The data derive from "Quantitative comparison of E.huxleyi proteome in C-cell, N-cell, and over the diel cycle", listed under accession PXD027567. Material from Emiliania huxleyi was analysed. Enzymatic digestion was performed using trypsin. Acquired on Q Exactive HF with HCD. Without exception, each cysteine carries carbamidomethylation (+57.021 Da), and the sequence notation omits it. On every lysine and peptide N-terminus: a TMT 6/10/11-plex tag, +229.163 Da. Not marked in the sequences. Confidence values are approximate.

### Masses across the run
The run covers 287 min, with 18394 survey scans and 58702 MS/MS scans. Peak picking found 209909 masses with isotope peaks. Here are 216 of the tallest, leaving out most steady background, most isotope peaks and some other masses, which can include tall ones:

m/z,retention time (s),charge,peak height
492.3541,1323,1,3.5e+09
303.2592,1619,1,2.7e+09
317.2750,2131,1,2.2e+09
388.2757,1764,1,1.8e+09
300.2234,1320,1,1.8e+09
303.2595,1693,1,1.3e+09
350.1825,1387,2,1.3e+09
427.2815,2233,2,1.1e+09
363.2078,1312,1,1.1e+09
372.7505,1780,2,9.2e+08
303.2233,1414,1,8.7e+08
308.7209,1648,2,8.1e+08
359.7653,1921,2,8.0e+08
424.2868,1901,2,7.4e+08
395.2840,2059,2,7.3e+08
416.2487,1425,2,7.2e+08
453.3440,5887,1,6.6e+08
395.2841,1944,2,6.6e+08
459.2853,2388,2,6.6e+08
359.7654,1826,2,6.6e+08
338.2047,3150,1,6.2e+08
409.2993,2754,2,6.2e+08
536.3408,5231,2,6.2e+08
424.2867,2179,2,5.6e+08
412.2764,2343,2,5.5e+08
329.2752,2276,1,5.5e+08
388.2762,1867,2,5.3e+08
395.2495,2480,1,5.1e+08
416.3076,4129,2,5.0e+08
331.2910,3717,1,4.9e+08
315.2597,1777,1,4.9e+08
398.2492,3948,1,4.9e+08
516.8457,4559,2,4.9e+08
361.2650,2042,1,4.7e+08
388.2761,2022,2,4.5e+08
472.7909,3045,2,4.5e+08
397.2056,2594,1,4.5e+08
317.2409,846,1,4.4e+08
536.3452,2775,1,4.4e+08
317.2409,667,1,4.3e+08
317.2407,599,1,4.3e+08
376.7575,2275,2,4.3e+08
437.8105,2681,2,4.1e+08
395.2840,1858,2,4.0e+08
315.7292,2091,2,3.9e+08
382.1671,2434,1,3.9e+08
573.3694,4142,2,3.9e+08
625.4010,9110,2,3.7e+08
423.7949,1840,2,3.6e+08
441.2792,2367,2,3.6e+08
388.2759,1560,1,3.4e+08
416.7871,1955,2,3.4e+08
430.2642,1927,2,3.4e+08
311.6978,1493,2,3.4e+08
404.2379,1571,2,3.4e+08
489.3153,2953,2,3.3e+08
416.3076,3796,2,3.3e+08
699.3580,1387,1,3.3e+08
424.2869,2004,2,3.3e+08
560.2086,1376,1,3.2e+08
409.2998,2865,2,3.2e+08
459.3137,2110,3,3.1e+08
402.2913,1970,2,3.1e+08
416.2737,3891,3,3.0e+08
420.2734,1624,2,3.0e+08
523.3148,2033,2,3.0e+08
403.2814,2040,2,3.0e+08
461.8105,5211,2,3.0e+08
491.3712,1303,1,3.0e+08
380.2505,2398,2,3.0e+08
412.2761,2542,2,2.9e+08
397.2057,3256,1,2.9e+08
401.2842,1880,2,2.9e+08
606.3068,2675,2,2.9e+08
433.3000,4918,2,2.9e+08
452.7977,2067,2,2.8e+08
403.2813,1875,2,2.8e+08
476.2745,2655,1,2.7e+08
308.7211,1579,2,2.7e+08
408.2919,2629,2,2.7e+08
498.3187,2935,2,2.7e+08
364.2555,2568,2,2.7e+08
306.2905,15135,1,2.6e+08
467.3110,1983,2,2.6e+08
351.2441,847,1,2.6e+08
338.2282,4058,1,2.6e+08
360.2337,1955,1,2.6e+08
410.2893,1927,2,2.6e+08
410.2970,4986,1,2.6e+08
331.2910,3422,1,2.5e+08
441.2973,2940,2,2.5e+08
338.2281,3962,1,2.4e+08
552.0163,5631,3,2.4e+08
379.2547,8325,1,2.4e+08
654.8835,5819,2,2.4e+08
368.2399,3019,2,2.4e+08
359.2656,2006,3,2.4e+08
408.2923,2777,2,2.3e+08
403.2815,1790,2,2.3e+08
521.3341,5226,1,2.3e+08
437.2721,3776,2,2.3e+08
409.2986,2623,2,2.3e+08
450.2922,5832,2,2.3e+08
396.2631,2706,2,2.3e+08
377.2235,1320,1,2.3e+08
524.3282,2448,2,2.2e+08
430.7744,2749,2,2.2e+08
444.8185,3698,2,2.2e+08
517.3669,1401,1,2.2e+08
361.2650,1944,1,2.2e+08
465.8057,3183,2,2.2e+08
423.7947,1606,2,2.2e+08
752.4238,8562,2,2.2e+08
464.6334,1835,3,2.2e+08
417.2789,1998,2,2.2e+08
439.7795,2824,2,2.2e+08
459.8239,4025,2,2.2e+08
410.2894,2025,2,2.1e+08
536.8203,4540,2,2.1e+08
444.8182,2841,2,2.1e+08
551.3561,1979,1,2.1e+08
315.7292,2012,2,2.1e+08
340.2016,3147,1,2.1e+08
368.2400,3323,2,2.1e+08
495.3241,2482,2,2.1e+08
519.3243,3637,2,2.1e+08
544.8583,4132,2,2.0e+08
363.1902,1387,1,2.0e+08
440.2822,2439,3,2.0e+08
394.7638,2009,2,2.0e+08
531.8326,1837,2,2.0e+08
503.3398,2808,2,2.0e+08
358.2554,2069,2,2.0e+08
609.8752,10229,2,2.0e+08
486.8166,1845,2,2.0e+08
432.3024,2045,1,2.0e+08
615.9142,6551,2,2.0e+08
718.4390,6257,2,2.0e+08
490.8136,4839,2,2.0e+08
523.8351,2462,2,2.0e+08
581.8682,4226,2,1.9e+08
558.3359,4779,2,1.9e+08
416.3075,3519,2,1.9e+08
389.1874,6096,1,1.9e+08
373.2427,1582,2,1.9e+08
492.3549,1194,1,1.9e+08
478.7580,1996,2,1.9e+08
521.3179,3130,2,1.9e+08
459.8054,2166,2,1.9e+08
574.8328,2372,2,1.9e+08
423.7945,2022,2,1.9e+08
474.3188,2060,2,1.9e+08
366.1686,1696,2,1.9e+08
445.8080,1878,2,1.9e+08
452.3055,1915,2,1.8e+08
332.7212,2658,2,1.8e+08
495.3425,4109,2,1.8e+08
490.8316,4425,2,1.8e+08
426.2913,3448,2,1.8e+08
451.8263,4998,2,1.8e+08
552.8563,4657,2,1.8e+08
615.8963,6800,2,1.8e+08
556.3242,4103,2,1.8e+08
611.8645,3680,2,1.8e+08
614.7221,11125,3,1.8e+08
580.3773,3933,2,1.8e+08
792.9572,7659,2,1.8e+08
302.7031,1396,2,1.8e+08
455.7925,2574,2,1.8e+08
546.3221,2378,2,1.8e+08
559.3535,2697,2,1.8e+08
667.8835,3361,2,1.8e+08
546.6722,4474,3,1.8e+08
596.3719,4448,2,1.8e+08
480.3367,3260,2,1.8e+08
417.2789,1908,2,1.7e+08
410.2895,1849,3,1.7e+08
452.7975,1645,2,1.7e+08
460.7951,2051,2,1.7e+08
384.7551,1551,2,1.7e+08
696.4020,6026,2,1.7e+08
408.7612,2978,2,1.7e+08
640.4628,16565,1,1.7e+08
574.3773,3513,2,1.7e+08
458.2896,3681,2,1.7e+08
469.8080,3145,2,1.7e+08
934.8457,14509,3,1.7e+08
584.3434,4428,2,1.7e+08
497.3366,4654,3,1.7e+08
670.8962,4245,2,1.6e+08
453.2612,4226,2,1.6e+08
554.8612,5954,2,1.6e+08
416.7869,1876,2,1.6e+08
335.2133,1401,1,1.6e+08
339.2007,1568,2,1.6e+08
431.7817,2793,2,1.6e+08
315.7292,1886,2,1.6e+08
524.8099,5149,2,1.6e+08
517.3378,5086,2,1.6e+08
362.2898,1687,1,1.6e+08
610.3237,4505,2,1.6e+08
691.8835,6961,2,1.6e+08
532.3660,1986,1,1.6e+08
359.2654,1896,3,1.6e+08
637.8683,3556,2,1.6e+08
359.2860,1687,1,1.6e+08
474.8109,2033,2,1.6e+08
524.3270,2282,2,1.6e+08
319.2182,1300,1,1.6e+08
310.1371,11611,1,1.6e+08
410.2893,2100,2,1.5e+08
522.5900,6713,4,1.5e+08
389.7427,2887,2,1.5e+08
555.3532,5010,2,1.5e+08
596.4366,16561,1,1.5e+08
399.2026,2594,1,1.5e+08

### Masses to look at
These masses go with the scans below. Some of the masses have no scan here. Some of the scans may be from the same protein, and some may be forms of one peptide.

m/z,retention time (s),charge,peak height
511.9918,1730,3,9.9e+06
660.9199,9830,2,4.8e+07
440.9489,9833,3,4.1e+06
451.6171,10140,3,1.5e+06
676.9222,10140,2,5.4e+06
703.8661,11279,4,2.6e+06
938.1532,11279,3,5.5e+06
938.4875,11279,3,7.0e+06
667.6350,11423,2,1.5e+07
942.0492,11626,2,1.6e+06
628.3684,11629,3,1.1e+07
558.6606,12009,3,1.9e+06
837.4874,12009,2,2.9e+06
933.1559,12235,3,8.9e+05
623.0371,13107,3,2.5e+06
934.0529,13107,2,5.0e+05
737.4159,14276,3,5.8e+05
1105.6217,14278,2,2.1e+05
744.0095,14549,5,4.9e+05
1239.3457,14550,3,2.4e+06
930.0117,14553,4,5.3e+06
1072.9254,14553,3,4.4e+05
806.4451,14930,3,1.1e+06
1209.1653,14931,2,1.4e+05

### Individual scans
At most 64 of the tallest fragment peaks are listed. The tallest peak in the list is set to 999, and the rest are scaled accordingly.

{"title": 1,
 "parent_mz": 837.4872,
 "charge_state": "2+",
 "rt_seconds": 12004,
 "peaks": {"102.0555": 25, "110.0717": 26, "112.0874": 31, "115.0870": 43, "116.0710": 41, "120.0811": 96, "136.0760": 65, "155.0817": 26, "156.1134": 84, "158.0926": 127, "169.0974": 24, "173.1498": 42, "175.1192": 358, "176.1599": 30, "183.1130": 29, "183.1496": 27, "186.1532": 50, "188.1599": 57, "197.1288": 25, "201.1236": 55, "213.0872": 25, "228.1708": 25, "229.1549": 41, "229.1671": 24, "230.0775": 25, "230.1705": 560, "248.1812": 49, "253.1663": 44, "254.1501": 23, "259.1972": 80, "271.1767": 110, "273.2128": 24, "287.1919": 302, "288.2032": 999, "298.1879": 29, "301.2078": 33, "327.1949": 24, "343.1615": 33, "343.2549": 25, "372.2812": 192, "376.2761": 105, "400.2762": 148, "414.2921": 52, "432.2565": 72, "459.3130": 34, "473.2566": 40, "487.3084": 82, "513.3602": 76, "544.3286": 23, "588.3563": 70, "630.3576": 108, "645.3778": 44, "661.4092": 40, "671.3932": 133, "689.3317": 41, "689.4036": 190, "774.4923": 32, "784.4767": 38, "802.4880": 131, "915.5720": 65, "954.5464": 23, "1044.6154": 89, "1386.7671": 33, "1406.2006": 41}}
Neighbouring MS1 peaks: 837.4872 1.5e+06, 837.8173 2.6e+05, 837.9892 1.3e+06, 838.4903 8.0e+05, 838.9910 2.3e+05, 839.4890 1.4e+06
First choice: GISTTIIELGGDLR, probability 99%
Protein: Light harvesting protein (EHUX00137_LOCUS22403, A0A6V2SE28)
Fragment ions: 102.0555 [Imm-E]; 112.0874 [Imm-R-NH3]; 158.0926 [y1-NH3]; 175.1192 [y1]; 183.1130 [int. IS-H2O]; 201.1236 [int. IS]; 230.0775 [int. GGD]; 230.1705 [cleaved tag]; 259.1972 [a1]; 271.1767 [y2-NH3]; 287.1919 [b1]; 288.2032 [y2]; 343.1615 [int. LGGD]; 372.2812 [a2]; 400.2762 [b2]; 459.3130 [a3]; 487.3084 [b3]; 588.3563 [b4]; 630.3576 [y6]; 661.4092 [a5]; 671.3932 [b5-H2O]; 689.4036 [b5]; 774.4923 [a6]; 784.4767 [b6-H2O]; 802.4880 [b6]; 915.5720 [b7]; 1044.6154 [b8]; 1386.7671 [b12]

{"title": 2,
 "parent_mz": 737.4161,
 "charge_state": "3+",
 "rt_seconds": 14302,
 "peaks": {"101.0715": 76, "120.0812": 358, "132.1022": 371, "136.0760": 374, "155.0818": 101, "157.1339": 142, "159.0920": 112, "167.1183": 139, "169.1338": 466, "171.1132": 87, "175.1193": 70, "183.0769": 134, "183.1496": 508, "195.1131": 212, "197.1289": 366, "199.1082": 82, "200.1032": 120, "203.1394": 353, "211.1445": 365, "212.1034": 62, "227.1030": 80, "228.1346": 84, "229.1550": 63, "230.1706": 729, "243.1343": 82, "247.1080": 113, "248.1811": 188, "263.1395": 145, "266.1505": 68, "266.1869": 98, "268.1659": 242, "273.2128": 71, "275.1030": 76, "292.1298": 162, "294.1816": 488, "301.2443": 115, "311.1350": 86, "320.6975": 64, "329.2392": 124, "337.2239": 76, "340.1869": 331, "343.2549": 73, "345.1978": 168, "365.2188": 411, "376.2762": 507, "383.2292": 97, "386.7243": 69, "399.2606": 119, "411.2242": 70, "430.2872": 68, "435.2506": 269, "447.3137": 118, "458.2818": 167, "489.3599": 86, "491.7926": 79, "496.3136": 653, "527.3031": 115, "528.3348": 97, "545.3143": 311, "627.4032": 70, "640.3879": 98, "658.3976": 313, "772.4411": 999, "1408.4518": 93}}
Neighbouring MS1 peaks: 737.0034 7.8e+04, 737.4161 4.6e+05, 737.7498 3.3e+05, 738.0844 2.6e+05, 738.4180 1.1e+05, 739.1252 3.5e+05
First choice: DISLNPLEAQYQIPPVAL, probability 99%
Protein: Light harvesting protein (EHUX00137_LOCUS22403, A0A6V2SE28)
Fragment ions: 101.0715 [Imm-Q]; 132.1022 [y1]; 136.0760 [Imm-Y]; 203.1394 [y2]; 230.1706 [cleaved tag]; 268.1659 [int. PVA]; 294.1816 [int. PPV]; 340.1869 [int. PLE]; 345.1978 [b1]; 365.2188 [int. PPVA]; 399.2606 [y4]; 411.2242 [int. PLEA]; 430.2872 [a2]; 458.2818 [b2]; 496.3136 [y5]; 527.3031 [b3-H2O]; 545.3143 [b3]; 640.3879 [b4-H2O]; 658.3976 [b4]; 772.4411 [b5]

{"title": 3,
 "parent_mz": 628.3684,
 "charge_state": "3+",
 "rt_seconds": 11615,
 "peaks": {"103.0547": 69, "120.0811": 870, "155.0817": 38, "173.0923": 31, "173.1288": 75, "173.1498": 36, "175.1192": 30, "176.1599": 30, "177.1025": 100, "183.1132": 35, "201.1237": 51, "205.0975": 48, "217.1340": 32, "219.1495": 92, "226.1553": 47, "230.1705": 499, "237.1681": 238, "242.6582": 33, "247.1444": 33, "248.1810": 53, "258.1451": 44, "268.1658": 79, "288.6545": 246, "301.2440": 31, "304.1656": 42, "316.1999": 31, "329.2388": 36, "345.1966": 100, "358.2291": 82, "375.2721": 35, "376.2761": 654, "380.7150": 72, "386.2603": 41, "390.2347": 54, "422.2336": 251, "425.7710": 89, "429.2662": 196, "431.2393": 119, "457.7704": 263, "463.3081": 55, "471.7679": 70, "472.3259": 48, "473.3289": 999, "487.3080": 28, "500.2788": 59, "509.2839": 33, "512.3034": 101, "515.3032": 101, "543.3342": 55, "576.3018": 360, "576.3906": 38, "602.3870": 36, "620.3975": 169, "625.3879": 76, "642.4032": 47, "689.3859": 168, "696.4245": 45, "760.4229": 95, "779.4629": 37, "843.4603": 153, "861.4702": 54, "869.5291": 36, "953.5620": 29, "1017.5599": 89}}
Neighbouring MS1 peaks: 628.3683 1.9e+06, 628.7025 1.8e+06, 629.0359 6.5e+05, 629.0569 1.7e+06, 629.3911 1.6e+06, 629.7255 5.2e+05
First choice: QAM(+15.99)LATVGFVFPK, probability 99%
Protein: Light harvesting protein (EHUX00137_LOCUS22403, A0A6V2SE28)
Fragment ions: 120.0811 [Imm-F]; 155.0817 [int. AT-H2O]; 173.0923 [int. AT]; 173.1288 [int. TV-CO]; 177.1025 [int. GF-CO]; 183.1132 [int. TV-H2O]; 201.1237 [int. TV]; 205.0975 [int. GF]; 219.1495 [int. FV-CO]; 230.1705 [cleaved tag]; 237.1681 [y2^2+]; 247.1444 [int. FV]; 258.1451 [int. TVG]; 304.1656 [int. VGF]; 358.2291 [b1]; 376.2761 [y1]; 429.2662 [b2]; 473.3289 [y2]; 512.3034 [b3-CH4SO]; 576.3018 [b3]; 602.3870 [y3-H2O]; 620.3975 [y3]; 625.3879 [b4-CH4SO]; 689.3859 [b4]; 696.4245 [b5-CH4SO]; 760.4229 [b5]; 843.4603 [b6-H2O]; 861.4702 [b6]; 953.5620 [b8-CH4SO]; 1017.5599 [b8]

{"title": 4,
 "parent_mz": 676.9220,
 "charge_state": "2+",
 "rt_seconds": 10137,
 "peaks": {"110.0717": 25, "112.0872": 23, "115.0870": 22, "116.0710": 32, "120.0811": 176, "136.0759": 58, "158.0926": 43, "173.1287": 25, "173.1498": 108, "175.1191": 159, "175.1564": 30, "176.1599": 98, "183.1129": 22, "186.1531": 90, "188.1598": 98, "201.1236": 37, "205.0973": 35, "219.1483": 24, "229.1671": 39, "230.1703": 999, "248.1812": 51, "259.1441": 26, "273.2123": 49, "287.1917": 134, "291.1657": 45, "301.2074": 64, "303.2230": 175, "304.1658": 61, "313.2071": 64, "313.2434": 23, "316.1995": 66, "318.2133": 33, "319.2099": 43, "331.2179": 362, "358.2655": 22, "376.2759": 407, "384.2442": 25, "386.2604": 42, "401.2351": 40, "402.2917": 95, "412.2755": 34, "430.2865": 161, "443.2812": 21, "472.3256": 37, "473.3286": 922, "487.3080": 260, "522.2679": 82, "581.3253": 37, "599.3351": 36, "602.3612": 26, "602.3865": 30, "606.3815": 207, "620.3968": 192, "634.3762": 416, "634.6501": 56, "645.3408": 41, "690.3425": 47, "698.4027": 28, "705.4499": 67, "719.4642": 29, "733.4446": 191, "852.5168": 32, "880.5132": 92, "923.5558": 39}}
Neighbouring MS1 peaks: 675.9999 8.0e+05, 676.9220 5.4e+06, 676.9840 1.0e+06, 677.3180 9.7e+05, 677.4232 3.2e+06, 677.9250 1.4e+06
Against scan 3, this peptide measures about 530.25 Da lighter. Recurring here: that scan's y1, y2 and y3. Moved by the same mass: scan 3's b6 to 331.2179 (b1 here), b8 to 487.3080 (b3 here).
First choice: TVGFVFPK, probability 99%
Protein: Light harvesting protein (EHUX00137_LOCUS22403, A0A6V2SE28)
Fragment ions: 120.0811 [Imm-F]; 205.0973 [int. GF]; 230.1703 [cleaved tag]; 303.2230 [a1]; 304.1658 [int. VGF]; 331.2179 [b1]; 358.2655 [y1-H2O]; 376.2759 [y1]; 402.2917 [a2]; 412.2755 [b2-H2O]; 430.2865 [b2]; 473.3286 [y2]; 487.3080 [b3]; 602.3865 [y3-H2O]; 606.3815 [a4]; 620.3968 [y3]; 634.3762 [b4]; 705.4499 [a5]; 719.4642 [y4]; 733.4446 [b5]; 852.5168 [a6]; 880.5132 [b6]; 923.5558 [y6]

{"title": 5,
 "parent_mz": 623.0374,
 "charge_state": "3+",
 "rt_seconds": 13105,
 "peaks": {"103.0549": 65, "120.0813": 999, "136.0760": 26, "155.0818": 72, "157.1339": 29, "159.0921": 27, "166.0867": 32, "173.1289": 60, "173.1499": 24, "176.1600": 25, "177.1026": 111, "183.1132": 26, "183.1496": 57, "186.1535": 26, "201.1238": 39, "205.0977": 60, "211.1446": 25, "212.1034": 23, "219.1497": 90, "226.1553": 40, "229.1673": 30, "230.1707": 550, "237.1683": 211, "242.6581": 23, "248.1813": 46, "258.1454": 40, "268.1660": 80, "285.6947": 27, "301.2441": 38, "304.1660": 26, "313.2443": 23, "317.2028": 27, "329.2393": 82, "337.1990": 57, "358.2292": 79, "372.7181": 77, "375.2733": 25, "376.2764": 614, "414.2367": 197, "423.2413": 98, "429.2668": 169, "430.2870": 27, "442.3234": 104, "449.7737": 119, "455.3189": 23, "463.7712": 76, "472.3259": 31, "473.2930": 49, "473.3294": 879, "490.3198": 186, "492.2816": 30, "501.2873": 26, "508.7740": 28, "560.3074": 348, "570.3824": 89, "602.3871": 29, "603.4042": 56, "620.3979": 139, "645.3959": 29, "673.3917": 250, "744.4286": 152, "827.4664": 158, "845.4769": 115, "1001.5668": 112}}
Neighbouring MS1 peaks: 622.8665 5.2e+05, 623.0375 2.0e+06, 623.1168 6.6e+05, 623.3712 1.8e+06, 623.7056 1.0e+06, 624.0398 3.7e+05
Compared with scan 3, the neutral mass is about 15.99 Da lighter. The peaks in common include scan 3's b1, b2, y1, y2, y2^2+ and y3. Shifted by that mass: that scan's b3 to 560.3074, b4 to 673.3917, b5 to 744.4286, b6 to 845.4769, b8 to 1001.5668.
First choice: QAMLATVGFVFPK, probability 99%
Protein: Light harvesting protein (EHUX00137_LOCUS22403, A0A6V2SE28)
Fragment ions: 120.0813 [Imm-F]; 173.1289 [int. TV-CO]; 177.1026 [int. GF-CO]; 183.1132 [int. TV-H2O]; 201.1238 [int. TV]; 205.0977 [int. GF]; 230.1707 [cleaved tag]; 237.1683 [y2^2+]; 258.1454 [int. TVG]; 304.1660 [int. VGF]; 358.2292 [b1]; 376.2764 [y1]; 429.2668 [b2]; 455.3189 [y2-H2O]; 473.3294 [y2]; 560.3074 [b3]; 602.3871 [y3-H2O]; 620.3979 [y3]; 645.3959 [y10-H2O^2+]; 673.3917 [b4]; 744.4286 [b5]; 827.4664 [b6-H2O]; 845.4769 [b6]; 1001.5668 [b8]

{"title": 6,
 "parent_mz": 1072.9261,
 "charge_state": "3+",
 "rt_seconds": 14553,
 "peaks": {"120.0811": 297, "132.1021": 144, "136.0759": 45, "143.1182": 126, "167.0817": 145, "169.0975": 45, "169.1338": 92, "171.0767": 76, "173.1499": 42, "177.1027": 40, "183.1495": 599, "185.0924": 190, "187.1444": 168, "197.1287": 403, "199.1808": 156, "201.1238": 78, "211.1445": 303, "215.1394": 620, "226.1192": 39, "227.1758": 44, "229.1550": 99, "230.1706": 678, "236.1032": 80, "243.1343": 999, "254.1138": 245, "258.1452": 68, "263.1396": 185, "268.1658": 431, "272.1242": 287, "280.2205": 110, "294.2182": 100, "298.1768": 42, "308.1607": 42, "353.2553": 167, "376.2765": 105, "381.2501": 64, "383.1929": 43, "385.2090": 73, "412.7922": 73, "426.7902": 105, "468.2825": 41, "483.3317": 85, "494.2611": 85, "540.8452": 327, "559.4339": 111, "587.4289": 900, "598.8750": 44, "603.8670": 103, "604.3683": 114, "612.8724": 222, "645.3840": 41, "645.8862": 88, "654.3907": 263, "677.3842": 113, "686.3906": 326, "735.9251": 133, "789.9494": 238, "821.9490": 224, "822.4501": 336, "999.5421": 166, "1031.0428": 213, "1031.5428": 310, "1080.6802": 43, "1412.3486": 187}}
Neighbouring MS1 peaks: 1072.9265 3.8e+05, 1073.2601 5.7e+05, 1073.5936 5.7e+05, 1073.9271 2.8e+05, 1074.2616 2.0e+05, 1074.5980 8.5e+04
First choice: KPPALDGSM(+15.99)VGDVGFDPLGISTTIIEL, probability 90%
Protein: Light harvesting protein (EHUX00137_LOCUS22403, A0A6V2SE28)
Fragment ions: 120.0811 [Imm-F]; 132.1021 [y1]; 230.1706 [cleaved tag]; 243.1343 [y2-H2O]; 258.1452 [int. GIS]; 268.1658 [int. PLG]; 272.1242 [int. VGD]; 294.2182 [b1^2+]; 381.2501 [int. PLGI]; 383.1929 [int. DPLG]; 426.7902 [b4^2+]; 468.2825 [int. PLGIS]; 483.3317 [b5^2+]; 494.2611 [int. PPALD]; 540.8452 [b6^2+]; 559.4339 [a1]; 587.4289 [b1]; 603.8670 [b8-H2O^2+]; 604.3683 [b8-H2O^2+ iso1]; 612.8724 [b8^2+]; 677.3842 [b9-H2O^2+]; 686.3906 [b9^2+]; 735.9251 [b10^2+]; 821.9490 [b12^2+]; 822.4501 [b12^2+ iso1]; 1031.0428 [b16^2+]; 1031.5428 [b16^2+ iso1]; 1080.6802 [b6]

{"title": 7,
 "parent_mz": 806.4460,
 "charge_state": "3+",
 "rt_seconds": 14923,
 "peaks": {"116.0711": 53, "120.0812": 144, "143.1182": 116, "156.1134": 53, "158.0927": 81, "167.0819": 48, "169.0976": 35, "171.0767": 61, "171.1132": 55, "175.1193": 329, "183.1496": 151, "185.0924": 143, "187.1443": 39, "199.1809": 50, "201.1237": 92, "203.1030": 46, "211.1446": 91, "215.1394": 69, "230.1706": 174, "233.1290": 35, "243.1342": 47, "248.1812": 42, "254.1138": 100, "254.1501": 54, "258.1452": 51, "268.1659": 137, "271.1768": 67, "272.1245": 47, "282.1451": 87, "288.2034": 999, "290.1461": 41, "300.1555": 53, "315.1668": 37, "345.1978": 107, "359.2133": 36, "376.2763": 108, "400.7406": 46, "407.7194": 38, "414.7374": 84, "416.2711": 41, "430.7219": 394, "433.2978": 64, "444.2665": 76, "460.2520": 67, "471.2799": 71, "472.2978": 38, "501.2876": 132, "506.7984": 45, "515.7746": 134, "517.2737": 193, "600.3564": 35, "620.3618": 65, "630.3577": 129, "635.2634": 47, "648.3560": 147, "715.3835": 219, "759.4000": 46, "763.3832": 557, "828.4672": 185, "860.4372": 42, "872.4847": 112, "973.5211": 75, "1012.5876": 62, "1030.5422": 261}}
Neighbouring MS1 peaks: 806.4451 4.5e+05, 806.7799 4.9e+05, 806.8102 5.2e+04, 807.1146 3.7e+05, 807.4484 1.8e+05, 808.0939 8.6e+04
Relative to scan 1, the neutral mass is about 743.36 Da heavier. The peaks in common include that scan's y1, y2 and y6. Moved by the same mass: that scan's b1 to 1030.5422 (b8 here).
First choice: DVGFDPLGISTTIIELGGDLR, probability 99%
Protein: Light harvesting protein (EHUX00137_LOCUS22403, A0A6V2SE28)
Fragment ions: 120.0812 [Imm-F]; 143.1182 [int. LG-CO]; 158.0927 [y1-NH3]; 171.1132 [int. LG]; 175.1193 [y1]; 183.1496 [int. PL-CO]; 185.0924 [int. TT-H2O]; 187.1443 [int. TI-CO]; 201.1237 [int. IS]; 203.1030 [int. TT]; 211.1446 [int. PL]; 215.1394 [int. TI]; 230.1706 [cleaved tag]; 243.1342 [int. IE]; 258.1452 [int. GIS]; 268.1659 [int. PLG]; 271.1768 [y2-NH3]; 282.1451 [int. ELG-H2O]; 288.2034 [y2]; 300.1555 [int. ELG]; 345.1978 [b1]; 416.2711 [a2]; 444.2665 [b2]; 460.2520 [y4]; 501.2876 [b3]; 517.2737 [y5]; 620.3618 [a4]; 630.3577 [y6]; 648.3560 [b4]; 759.4000 [y7]; 763.3832 [b5]; 860.4372 [b6]; 872.4847 [y8]; 973.5211 [b7]; 1030.5422 [b8]

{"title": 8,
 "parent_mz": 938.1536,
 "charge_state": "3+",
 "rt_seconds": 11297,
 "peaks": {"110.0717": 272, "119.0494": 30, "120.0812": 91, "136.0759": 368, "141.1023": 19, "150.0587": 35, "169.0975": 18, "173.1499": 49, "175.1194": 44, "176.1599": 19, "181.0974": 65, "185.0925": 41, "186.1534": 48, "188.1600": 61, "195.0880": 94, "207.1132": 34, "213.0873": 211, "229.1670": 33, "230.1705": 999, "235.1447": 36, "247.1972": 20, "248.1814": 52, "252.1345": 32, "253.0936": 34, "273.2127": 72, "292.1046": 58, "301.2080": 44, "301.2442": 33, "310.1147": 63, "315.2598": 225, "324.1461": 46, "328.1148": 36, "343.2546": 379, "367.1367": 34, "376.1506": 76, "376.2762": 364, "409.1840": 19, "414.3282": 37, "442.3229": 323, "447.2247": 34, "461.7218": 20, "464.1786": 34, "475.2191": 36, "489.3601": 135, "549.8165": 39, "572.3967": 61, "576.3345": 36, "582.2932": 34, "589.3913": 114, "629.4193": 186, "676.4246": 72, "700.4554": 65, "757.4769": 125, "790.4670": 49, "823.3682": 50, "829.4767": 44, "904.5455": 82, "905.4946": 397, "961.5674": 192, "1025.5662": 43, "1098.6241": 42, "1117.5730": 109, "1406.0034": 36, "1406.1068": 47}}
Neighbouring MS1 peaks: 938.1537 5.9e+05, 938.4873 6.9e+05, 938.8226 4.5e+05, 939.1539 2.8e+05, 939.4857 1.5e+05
First choice: IVFSNDPDYVVGDHGFGAGM(+15.99)LK, probability 90%
Protein: Light harvesting protein (EHUX00137_LOCUS22403, A0A6V2SE28)
Fragment ions: 110.0717 [Imm-H]; 120.0812 [Imm-F]; 136.0759 [Imm-Y]; 185.0925 [int. DP-CO]; 195.0880 [int. HG]; 213.0873 [int. DP]; 230.1705 [cleaved tag]; 253.0936 [int. DH]; 310.1147 [int. GDH]; 315.2598 [a1]; 328.1148 [int. DPD]; 343.2546 [b1]; 367.1367 [int. GDHG]; 376.1506 [int. PDY]; 376.2762 [y1]; 409.1840 [int. VGDH]; 414.3282 [a2]; 442.3229 [b2]; 464.1786 [int. FSND]; 475.2191 [int. PDYV]; 489.3601 [y2]; 572.3967 [y3-CH4SO]; 589.3913 [b3]; 629.4193 [y4-CH4SO]; 676.4246 [b4]; 700.4554 [y5-CH4SO]; 757.4769 [y6-CH4SO]; 790.4670 [b5]; 904.5455 [y7-CH4SO]; 905.4946 [b6]; 961.5674 [y8-CH4SO]; 1025.5662 [y8]; 1098.6241 [y9-CH4SO]; 1117.5730 [b8]

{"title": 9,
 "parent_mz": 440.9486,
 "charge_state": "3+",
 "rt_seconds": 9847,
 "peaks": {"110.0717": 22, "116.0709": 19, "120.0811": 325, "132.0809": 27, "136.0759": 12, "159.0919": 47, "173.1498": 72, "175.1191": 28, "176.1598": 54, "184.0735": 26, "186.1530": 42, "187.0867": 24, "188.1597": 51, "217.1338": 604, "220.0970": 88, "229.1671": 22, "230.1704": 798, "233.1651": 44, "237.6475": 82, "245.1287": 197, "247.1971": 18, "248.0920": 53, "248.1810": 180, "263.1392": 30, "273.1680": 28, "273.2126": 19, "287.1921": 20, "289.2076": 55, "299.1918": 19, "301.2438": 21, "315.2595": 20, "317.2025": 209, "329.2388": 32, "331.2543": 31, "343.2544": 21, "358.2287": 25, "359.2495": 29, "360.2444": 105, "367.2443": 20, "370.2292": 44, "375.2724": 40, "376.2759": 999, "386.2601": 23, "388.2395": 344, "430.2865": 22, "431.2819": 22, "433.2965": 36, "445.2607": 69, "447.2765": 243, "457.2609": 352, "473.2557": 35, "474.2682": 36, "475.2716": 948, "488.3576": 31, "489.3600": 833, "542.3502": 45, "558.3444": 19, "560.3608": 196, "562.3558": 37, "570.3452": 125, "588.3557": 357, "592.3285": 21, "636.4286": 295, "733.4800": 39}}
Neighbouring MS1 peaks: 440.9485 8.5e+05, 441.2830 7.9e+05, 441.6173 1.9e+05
First choice: SASIPFLK, probability 99%
Protein: Light harvesting protein (EHUX00137_LOCUS22403, A0A6V2SE28)
Fragment ions: 120.0811 [Imm-F]; 217.1338 [int. PF-CO]; 230.1704 [cleaved tag]; 245.1287 [int. PF]; 289.2076 [a1]; 317.2025 [b1]; 359.2495 [y1-NH3]; 360.2444 [a2]; 367.2443 [y4^2+]; 370.2292 [b2-H2O]; 376.2759 [y1]; 388.2395 [b2]; 447.2765 [a3]; 457.2609 [b3-H2O]; 475.2716 [b3]; 489.3600 [y2]; 560.3608 [a4]; 570.3452 [b4-H2O]; 588.3557 [b4]; 636.4286 [y3]; 733.4800 [y4]

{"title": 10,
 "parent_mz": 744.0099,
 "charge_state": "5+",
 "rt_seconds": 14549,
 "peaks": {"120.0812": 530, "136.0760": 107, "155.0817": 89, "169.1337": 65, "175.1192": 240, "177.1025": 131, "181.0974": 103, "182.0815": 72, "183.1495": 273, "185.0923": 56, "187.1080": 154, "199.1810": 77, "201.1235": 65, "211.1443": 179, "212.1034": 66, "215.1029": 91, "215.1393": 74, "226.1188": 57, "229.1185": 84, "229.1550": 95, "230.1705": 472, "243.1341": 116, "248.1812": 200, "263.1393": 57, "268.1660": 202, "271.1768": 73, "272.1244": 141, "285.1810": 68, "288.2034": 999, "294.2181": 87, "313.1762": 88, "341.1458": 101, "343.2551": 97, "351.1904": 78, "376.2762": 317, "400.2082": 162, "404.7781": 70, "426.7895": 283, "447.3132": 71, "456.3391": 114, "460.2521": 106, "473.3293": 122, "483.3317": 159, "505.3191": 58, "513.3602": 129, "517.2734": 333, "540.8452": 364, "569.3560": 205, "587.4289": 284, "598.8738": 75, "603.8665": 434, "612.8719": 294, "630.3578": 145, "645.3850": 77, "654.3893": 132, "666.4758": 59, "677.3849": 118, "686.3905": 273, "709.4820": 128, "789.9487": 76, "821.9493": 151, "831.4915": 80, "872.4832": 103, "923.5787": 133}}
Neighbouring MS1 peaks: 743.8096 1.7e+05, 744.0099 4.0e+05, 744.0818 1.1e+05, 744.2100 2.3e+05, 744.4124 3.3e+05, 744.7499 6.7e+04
First choice: KPPALDGSM(+15.99)VGDVGFDPLGISTTIIELGGDLR at M+1, probability 90%
Protein: Light harvesting protein (EHUX00137_LOCUS22403, A0A6V2SE28)
Fragment ions: 120.0812 [Imm-F]; 175.1192 [y1]; 183.1495 [int. PL-CO]; 187.1080 [int. DV-CO]; 201.1235 [int. IS]; 211.1443 [int. PL]; 215.1029 [int. DV]; 215.1393 [int. TI]; 229.1185 [int. LD]; 230.1705 [cleaved tag]; 243.1341 [int. IE]; 268.1660 [int. PLG]; 271.1768 [y2-NH3]; 272.1244 [int. VGD]; 288.2034 [y2]; 294.2181 [b1^2+]; 426.7895 [b4^2+]; 460.2521 [y4]; 483.3317 [b5^2+]; 517.2734 [y5]; 540.8452 [b6^2+]; 569.3560 [b7^2+]; 587.4289 [b1]; 603.8665 [b8-H2O^2+]; 612.8719 [b8^2+]; 630.3578 [y6]; 666.4758 [b2-H2O]; 677.3849 [b9-H2O^2+]; 686.3905 [b9^2+]; 821.9493 [b12^2+]; 872.4832 [y8]

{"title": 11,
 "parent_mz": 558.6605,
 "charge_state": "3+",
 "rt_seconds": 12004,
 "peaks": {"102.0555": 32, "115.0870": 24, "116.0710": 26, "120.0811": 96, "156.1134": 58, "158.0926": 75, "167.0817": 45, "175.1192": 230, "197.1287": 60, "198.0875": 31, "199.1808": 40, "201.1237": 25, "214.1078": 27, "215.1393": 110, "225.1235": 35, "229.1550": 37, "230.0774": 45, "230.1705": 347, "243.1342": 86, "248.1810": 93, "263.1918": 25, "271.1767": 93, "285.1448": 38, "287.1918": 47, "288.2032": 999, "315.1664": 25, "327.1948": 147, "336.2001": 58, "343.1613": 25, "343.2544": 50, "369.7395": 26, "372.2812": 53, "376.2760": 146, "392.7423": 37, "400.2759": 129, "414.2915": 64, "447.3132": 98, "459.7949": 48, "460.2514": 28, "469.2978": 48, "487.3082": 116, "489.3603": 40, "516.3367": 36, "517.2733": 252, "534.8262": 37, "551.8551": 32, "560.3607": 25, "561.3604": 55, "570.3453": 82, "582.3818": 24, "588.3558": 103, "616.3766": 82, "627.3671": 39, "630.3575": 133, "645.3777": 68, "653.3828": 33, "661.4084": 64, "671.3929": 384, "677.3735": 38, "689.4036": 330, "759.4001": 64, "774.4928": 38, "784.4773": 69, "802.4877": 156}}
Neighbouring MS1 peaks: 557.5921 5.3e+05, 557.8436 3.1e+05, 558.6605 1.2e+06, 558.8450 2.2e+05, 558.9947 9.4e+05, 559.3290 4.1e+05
The same neutral mass as scan 1, at another charge and at about the same time. Recurring here: scan 1's b2, b3, b4, b5, b6, y1, y2 and y6.
First choice: GISTTIIELGGDLR, probability 99%
Protein: Light harvesting protein (EHUX00137_LOCUS22403, A0A6V2SE28)
Fragment ions: 102.0555 [Imm-E]; 158.0926 [y1-NH3]; 175.1192 [y1]; 197.1287 [int. TI-H2O]; 201.1237 [int. IS]; 215.1393 [int. TI]; 225.1235 [int. IE-H2O]; 230.0774 [int. GGD]; 230.1705 [cleaved tag]; 243.1342 [int. IE]; 271.1767 [y2-NH3]; 287.1918 [b1]; 288.2032 [y2]; 343.1613 [int. LGGD]; 372.2812 [a2]; 400.2759 [b2]; 460.2514 [y4]; 469.2978 [b3-H2O]; 487.3082 [b3]; 517.2733 [y5]; 560.3607 [a4]; 570.3453 [b4-H2O]; 588.3558 [b4]; 630.3575 [y6]; 661.4084 [a5]; 671.3929 [b5-H2O]; 689.4036 [b5]; 759.4001 [y7]; 774.4928 [a6]; 784.4773 [b6-H2O]; 802.4877 [b6]

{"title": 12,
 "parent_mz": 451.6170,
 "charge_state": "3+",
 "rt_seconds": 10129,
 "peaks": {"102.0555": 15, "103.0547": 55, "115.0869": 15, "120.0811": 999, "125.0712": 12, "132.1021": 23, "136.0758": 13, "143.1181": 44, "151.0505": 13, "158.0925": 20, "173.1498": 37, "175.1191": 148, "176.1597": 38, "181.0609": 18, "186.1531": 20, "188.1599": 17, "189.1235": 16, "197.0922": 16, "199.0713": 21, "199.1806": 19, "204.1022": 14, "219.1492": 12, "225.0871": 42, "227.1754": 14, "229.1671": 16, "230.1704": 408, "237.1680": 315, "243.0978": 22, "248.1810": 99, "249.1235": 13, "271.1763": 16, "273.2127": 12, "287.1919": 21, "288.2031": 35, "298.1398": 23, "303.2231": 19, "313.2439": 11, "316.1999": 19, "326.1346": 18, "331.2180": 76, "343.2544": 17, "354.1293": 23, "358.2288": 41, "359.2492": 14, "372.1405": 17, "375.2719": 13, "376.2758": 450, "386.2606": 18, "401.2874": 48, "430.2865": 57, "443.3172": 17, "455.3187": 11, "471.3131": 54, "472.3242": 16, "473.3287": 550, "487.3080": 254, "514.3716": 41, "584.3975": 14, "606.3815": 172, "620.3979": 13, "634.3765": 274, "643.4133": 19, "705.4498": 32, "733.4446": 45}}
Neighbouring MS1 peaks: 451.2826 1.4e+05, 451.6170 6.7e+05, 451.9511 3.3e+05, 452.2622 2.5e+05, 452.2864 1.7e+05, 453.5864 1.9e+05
The same neutral mass as scan 4, at another charge and at about the same time. The peaks in common include that scan's b1, b2, b3, b4, b5, y1, y2 and y3.
First choice: TVGFVFPK, probability 99%
Protein: Light harvesting protein (EHUX00137_LOCUS22403, A0A6V2SE28)
Fragment ions: 120.0811 [Imm-F]; 230.1704 [cleaved tag]; 237.1680 [y2^2+]; 303.2231 [a1]; 331.2180 [b1]; 359.2492 [y1-NH3]; 376.2758 [y1]; 430.2865 [b2]; 455.3187 [y2-H2O]; 473.3287 [y2]; 487.3080 [b3]; 606.3815 [a4]; 620.3979 [y3]; 634.3765 [b4]; 705.4498 [a5]; 733.4446 [b5]

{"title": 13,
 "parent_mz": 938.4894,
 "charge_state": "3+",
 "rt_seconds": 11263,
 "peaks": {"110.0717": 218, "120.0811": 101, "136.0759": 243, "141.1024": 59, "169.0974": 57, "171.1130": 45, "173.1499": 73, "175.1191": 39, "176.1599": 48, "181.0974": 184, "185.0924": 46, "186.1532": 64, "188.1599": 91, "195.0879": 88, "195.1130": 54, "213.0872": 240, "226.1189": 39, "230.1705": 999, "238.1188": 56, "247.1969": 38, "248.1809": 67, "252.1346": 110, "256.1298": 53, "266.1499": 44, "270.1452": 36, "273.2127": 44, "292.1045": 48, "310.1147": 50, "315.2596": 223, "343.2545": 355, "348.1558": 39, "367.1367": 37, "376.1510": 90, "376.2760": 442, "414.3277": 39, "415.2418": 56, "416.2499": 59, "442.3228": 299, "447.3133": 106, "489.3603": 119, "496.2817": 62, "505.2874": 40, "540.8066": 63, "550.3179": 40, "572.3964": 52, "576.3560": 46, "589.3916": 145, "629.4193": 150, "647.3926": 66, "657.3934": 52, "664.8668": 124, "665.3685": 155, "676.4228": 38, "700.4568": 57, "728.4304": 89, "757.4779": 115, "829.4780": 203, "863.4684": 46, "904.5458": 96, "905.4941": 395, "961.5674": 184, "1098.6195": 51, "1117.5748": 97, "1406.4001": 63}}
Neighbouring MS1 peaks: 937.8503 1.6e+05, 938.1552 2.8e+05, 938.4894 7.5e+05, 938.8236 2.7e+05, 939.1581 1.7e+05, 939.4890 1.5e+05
First choice: IVFSNDPDYVVGDHGFGAGM(+15.99)LK at M+1, probability 80%
Protein: Light harvesting protein (EHUX00137_LOCUS22403, A0A6V2SE28), if the peptide is right
Fragment ions: 110.0717 [Imm-H]; 120.0811 [Imm-F]; 136.0759 [Imm-Y]; 230.1705 [cleaved tag]; 310.1147 [int. GDH]; 315.2596 [a1]; 343.2545 [b1]; 367.1367 [int. GDHG]; 376.1510 [int. PDY]; 376.2760 [y1]; 414.3277 [a2]; 442.3228 [b2]; 489.3603 [y2]; 572.3964 [y3-CH4SO]; 589.3916 [b3]; 629.4193 [y4-CH4SO]; 676.4228 [b4]; 700.4568 [y5-CH4SO]; 757.4779 [y6-CH4SO]; 904.5458 [y7-CH4SO]; 905.4941 [b6]; 961.5674 [y8-CH4SO]; 1098.6195 [y9-CH4SO]; 1117.5748 [b8]

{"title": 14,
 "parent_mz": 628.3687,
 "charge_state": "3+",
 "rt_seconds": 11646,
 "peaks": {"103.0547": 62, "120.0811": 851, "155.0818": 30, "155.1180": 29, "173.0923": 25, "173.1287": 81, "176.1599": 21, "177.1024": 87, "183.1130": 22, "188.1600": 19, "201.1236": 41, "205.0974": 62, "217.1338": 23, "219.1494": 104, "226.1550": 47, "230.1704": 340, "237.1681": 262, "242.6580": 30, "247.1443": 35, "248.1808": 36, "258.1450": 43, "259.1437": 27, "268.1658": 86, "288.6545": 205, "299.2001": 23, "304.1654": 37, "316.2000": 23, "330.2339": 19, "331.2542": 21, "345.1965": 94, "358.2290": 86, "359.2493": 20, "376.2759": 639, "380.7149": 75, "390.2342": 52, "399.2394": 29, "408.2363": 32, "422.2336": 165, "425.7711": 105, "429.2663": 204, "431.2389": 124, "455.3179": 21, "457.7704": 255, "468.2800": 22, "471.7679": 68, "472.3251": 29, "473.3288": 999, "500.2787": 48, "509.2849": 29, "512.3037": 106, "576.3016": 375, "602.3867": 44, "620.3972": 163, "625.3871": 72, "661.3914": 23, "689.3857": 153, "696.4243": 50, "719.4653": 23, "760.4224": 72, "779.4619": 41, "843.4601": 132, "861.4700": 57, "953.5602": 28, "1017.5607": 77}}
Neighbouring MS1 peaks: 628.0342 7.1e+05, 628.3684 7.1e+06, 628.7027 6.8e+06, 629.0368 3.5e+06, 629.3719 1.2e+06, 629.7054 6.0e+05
The same precursor as scan 3. Shared peaks include scan 3's b4, b5, b6, b8, y1, y2, y2^2+ and y3.
First choice: QAM(+15.99)LATVGFVFPK, probability 99%
Protein: Light harvesting protein (EHUX00137_LOCUS22403, A0A6V2SE28)
Fragment ions: 120.0811 [Imm-F]; 155.0818 [int. AT-H2O]; 173.0923 [int. AT]; 173.1287 [int. TV-CO]; 177.1024 [int. GF-CO]; 183.1130 [int. TV-H2O]; 201.1236 [int. TV]; 205.0974 [int. GF]; 219.1494 [int. FV-CO]; 230.1704 [cleaved tag]; 237.1681 [y2^2+]; 247.1443 [int. FV]; 258.1450 [int. TVG]; 304.1654 [int. VGF]; 330.2339 [a1]; 358.2290 [b1]; 359.2493 [y1-NH3]; 376.2759 [y1]; 429.2663 [b2]; 455.3179 [y2-H2O]; 473.3288 [y2]; 512.3037 [b3-CH4SO]; 576.3016 [b3]; 602.3867 [y3-H2O]; 620.3972 [y3]; 625.3871 [b4-CH4SO]; 661.3914 [a4]; 689.3857 [b4]; 696.4243 [b5-CH4SO]; 719.4653 [y4]; 760.4224 [b5]; 843.4601 [b6-H2O]; 861.4700 [b6]; 953.5602 [b8-CH4SO]; 1017.5607 [b8]

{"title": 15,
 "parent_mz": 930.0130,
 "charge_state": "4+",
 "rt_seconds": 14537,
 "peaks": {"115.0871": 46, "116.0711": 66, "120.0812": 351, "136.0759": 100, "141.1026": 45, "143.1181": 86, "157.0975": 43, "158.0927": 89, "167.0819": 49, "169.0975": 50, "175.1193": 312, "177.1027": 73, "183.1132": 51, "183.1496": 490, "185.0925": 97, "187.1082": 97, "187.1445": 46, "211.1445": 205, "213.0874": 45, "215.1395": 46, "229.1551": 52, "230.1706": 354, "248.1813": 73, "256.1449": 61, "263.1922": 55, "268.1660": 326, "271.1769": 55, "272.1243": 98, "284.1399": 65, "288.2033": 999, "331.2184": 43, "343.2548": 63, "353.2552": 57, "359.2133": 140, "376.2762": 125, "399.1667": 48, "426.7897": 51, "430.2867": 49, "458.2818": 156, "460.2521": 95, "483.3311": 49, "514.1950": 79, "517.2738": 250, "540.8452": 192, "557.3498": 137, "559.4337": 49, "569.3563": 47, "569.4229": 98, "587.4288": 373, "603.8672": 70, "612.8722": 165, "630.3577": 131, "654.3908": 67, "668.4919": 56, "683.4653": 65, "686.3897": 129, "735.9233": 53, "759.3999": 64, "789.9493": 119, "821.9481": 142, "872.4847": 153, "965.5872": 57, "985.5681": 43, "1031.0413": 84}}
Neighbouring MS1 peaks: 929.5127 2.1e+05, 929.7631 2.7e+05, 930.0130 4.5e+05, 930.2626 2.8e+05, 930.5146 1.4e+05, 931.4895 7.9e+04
First choice: KPPALDGSM(+15.99)VGDVGFDPLGISTTIIELGGDLR at M+2, probability 99%
Protein: Light harvesting protein (EHUX00137_LOCUS22403, A0A6V2SE28)
Fragment ions: 120.0812 [Imm-F]; 141.1026 [int. PA-CO]; 157.0975 [int. VG]; 158.0927 [y1-NH3]; 169.0975 [int. PA]; 175.1193 [y1]; 183.1496 [int. PL-CO]; 185.0925 [int. DP-CO]; 187.1445 [int. TI-CO]; 211.1445 [int. PL]; 213.0874 [int. DP]; 215.1395 [int. TI]; 230.1706 [cleaved tag]; 268.1660 [int. PLG]; 271.1769 [y2-NH3]; 272.1243 [int. VGD]; 288.2033 [y2]; 426.7897 [b4^2+]; 460.2521 [y4]; 483.3311 [b5^2+]; 517.2738 [y5]; 540.8452 [b6^2+]; 559.4337 [a1]; 569.3563 [b7^2+]; 587.4288 [b1]; 603.8672 [b8-H2O^2+]; 612.8722 [b8^2+]; 630.3577 [y6]; 686.3897 [b9^2+]; 735.9233 [b10^2+]; 759.3999 [y7]; 821.9481 [b12^2+]; 872.4847 [y8]; 985.5681 [y9]; 1031.0413 [b16^2+]

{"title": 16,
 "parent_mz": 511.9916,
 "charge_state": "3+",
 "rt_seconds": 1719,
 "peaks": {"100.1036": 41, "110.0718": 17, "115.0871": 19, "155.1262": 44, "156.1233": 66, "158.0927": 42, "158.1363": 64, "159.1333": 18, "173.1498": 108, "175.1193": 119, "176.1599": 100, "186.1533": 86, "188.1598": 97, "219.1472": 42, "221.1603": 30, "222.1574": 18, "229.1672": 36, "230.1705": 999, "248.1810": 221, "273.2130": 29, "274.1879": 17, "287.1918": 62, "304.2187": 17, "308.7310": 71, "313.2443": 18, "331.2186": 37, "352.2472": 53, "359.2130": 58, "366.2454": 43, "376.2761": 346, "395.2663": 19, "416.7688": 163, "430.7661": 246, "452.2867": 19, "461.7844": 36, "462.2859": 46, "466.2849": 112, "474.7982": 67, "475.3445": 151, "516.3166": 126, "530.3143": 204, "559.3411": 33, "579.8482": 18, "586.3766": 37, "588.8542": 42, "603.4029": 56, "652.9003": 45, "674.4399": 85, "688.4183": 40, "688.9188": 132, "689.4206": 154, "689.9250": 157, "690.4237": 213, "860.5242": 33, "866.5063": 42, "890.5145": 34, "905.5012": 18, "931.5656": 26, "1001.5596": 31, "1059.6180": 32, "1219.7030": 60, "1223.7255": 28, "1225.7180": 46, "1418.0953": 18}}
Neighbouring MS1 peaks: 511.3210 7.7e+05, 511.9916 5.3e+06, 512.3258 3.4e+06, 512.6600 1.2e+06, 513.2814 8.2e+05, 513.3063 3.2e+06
First choice: GKSEAQVK, probability 99%
Protein: Light harvesting protein (EHUX00137_LOCUS22403, A0A6V2SE28)
Fragment ions: 230.1705 [cleaved tag]; 287.1918 [b1]; 366.2454 [b3^2+]; 376.2761 [y1]; 430.7661 [b4^2+]; 466.2849 [b5^2+]; 475.3445 [y2]; 530.3143 [b6^2+]; 579.8482 [b7^2+]; 586.3766 [y3-NH3]; 603.4029 [y3]; 674.4399 [y4]; 860.5242 [b4]; 890.5145 [y6]; 931.5656 [b5]; 1059.6180 [b6]

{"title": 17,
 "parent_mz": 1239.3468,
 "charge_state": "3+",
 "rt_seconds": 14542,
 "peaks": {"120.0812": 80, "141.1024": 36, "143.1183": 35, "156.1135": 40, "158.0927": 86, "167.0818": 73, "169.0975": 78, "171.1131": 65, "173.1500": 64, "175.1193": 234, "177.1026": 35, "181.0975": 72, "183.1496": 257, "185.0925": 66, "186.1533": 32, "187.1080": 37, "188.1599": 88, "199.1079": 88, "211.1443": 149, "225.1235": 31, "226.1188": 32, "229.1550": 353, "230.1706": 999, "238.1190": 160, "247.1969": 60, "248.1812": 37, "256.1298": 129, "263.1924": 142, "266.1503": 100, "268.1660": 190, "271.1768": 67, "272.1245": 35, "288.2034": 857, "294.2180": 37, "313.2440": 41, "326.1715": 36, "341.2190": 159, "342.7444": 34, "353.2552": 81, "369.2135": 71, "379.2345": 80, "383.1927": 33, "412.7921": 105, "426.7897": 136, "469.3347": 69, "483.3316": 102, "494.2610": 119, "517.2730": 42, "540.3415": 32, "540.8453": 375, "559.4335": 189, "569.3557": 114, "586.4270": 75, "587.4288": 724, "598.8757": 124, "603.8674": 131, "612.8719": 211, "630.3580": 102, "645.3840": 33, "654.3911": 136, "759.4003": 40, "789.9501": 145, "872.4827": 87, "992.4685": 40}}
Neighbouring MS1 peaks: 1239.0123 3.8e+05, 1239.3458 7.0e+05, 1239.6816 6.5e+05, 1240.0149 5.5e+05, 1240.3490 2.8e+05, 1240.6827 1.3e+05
First choice: KPPALDGSM(+15.99)VGDVGFDPLGISTTIIELGGDLR at M+1, probability 90%
Protein: Light harvesting protein (EHUX00137_LOCUS22403, A0A6V2SE28)
Fragment ions: 120.0812 [Imm-F]; 141.1024 [int. PA-CO]; 143.1183 [int. LG-CO]; 158.0927 [y1-NH3]; 169.0975 [int. PA]; 171.1131 [int. LG]; 175.1193 [y1]; 183.1496 [int. PL-CO]; 211.1443 [int. PL]; 230.1706 [cleaved tag]; 266.1503 [int. PPA]; 268.1660 [int. PLG]; 271.1768 [y2-NH3]; 272.1245 [int. VGD]; 288.2034 [y2]; 294.2180 [b1^2+]; 326.1715 [int. DPL]; 342.7444 [b2^2+]; 379.2345 [int. PPAL]; 383.1927 [int. DPLG]; 426.7897 [b4^2+]; 483.3316 [b5^2+]; 494.2610 [int. PPALD]; 517.2730 [y5]; 540.8453 [b6^2+]; 559.4335 [a1]; 569.3557 [b7^2+]; 587.4288 [b1]; 603.8674 [b8-H2O^2+]; 612.8719 [b8^2+]; 630.3580 [y6]; 759.4003 [y7]; 872.4827 [y8]

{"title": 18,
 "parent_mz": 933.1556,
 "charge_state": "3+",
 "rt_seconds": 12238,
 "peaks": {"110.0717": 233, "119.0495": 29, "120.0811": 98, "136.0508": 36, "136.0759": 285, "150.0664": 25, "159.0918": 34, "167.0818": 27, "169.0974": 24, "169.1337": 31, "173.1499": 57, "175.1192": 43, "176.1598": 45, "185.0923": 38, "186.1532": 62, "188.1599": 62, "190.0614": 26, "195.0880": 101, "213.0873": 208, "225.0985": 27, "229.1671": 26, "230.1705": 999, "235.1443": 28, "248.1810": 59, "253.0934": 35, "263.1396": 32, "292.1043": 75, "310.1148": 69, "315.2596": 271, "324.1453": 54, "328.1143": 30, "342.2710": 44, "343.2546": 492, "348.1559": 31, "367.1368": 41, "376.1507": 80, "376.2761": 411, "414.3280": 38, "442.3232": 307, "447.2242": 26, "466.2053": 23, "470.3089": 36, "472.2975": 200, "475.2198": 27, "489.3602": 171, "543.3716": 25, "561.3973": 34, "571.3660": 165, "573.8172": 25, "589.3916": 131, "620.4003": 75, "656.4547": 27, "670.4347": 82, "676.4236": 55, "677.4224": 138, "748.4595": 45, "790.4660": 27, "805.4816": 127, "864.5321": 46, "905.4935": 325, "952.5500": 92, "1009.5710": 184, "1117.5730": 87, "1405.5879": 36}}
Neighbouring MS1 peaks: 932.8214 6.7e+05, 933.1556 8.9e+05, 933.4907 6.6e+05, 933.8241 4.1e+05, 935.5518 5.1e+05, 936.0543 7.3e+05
First choice: IVFSNDPDYVVGDHGFGAGMLK at M+1, probability 99%
Protein: Light harvesting protein (EHUX00137_LOCUS22403, A0A6V2SE28)
Fragment ions: 110.0717 [Imm-H]; 120.0811 [Imm-F]; 136.0759 [Imm-Y]; 185.0923 [int. DP-CO]; 195.0880 [int. HG]; 213.0873 [int. DP]; 225.0985 [int. DH-CO]; 230.1705 [cleaved tag]; 235.1443 [int. YV-CO]; 253.0934 [int. DH]; 263.1396 [int. YV]; 310.1148 [int. GDH]; 315.2596 [a1]; 328.1143 [int. DPD]; 343.2546 [b1]; 367.1368 [int. GDHG]; 376.1507 [int. PDY]; 376.2761 [y1]; 414.3280 [a2]; 442.3232 [b2]; 475.2198 [int. PDYV]; 489.3602 [y2]; 561.3973 [a3]; 573.8172 [y9^2+]; 589.3916 [b3]; 620.4003 [y3]; 676.4236 [b4]; 677.4224 [y4]; 748.4595 [y5]; 790.4660 [b5]; 805.4816 [y6]; 905.4935 [b6]; 952.5500 [y7]; 1009.5710 [y8]; 1117.5730 [b8]

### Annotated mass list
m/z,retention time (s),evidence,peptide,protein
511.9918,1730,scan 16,GKSEAQVK,Light harvesting protein (A0A6V2SE28)
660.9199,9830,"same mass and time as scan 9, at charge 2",SASIPFLK,Light harvesting protein (A0A6V2SE28)
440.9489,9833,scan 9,SASIPFLK,Light harvesting protein (A0A6V2SE28)
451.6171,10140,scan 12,TVGFVFPK,Light harvesting protein (A0A6V2SE28)
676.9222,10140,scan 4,TVGFVFPK,Light harvesting protein (A0A6V2SE28)
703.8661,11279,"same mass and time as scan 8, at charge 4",IVFSNDPDYVVGDHGFGAGM(+15.99)LK,Light harvesting protein (A0A6V2SE28)
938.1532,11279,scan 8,IVFSNDPDYVVGDHGFGAGM(+15.99)LK,Light harvesting protein (A0A6V2SE28)
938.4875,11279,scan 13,IVFSNDPDYVVGDHGFGAGM(+15.99)LK at M+1 (uncertain),"Light harvesting protein (A0A6V2SE28), if the peptide is right"
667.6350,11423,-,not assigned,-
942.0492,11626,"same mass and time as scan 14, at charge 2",QAM(+15.99)LATVGFVFPK,Light harvesting protein (A0A6V2SE28)
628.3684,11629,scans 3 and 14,QAM(+15.99)LATVGFVFPK,Light harvesting protein (A0A6V2SE28)
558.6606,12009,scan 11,GISTTIIELGGDLR,Light harvesting protein (A0A6V2SE28)
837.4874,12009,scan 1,GISTTIIELGGDLR,Light harvesting protein (A0A6V2SE28)
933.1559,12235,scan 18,IVFSNDPDYVVGDHGFGAGMLK at M+1,Light harvesting protein (A0A6V2SE28)
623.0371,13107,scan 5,QAMLATVGFVFPK,Light harvesting protein (A0A6V2SE28)
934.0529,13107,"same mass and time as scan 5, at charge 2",QAMLATVGFVFPK,Light harvesting protein (A0A6V2SE28)
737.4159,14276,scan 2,DISLNPLEAQYQIPPVAL,Light harvesting protein (A0A6V2SE28)
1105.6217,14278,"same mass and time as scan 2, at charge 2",DISLNPLEAQYQIPPVAL,Light harvesting protein (A0A6V2SE28)
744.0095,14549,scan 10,KPPALDGSM(+15.99)VGDVGFDPLGISTTIIELGGDLR at M+1,Light harvesting protein (A0A6V2SE28)
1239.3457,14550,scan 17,KPPALDGSM(+15.99)VGDVGFDPLGISTTIIELGGDLR at M+1,Light harvesting protein (A0A6V2SE28)
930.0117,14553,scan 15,KPPALDGSM(+15.99)VGDVGFDPLGISTTIIELGGDLR at M+2,Light harvesting protein (A0A6V2SE28)
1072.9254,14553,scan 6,KPPALDGSM(+15.99)VGDVGFDPLGISTTIIEL,Light harvesting protein (A0A6V2SE28)
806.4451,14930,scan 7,DVGFDPLGISTTIIELGGDLR,Light harvesting protein (A0A6V2SE28)
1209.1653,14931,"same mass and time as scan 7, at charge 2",DVGFDPLGISTTIIELGGDLR,Light harvesting protein (A0A6V2SE28)

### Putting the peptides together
- Scans 1, 2, 3, 4, 5, 6, 7, 8, 9, 10, 11, 12, 14, 15, 16, 17 and 18: 10 peptides of Light harvesting protein (EHUX00137_LOCUS22403, A0A6V2SE28). These scans cover residues 58-97, 109-121, 133-150 and 167-196 of its 233 residues. Scan 13 may belong here too.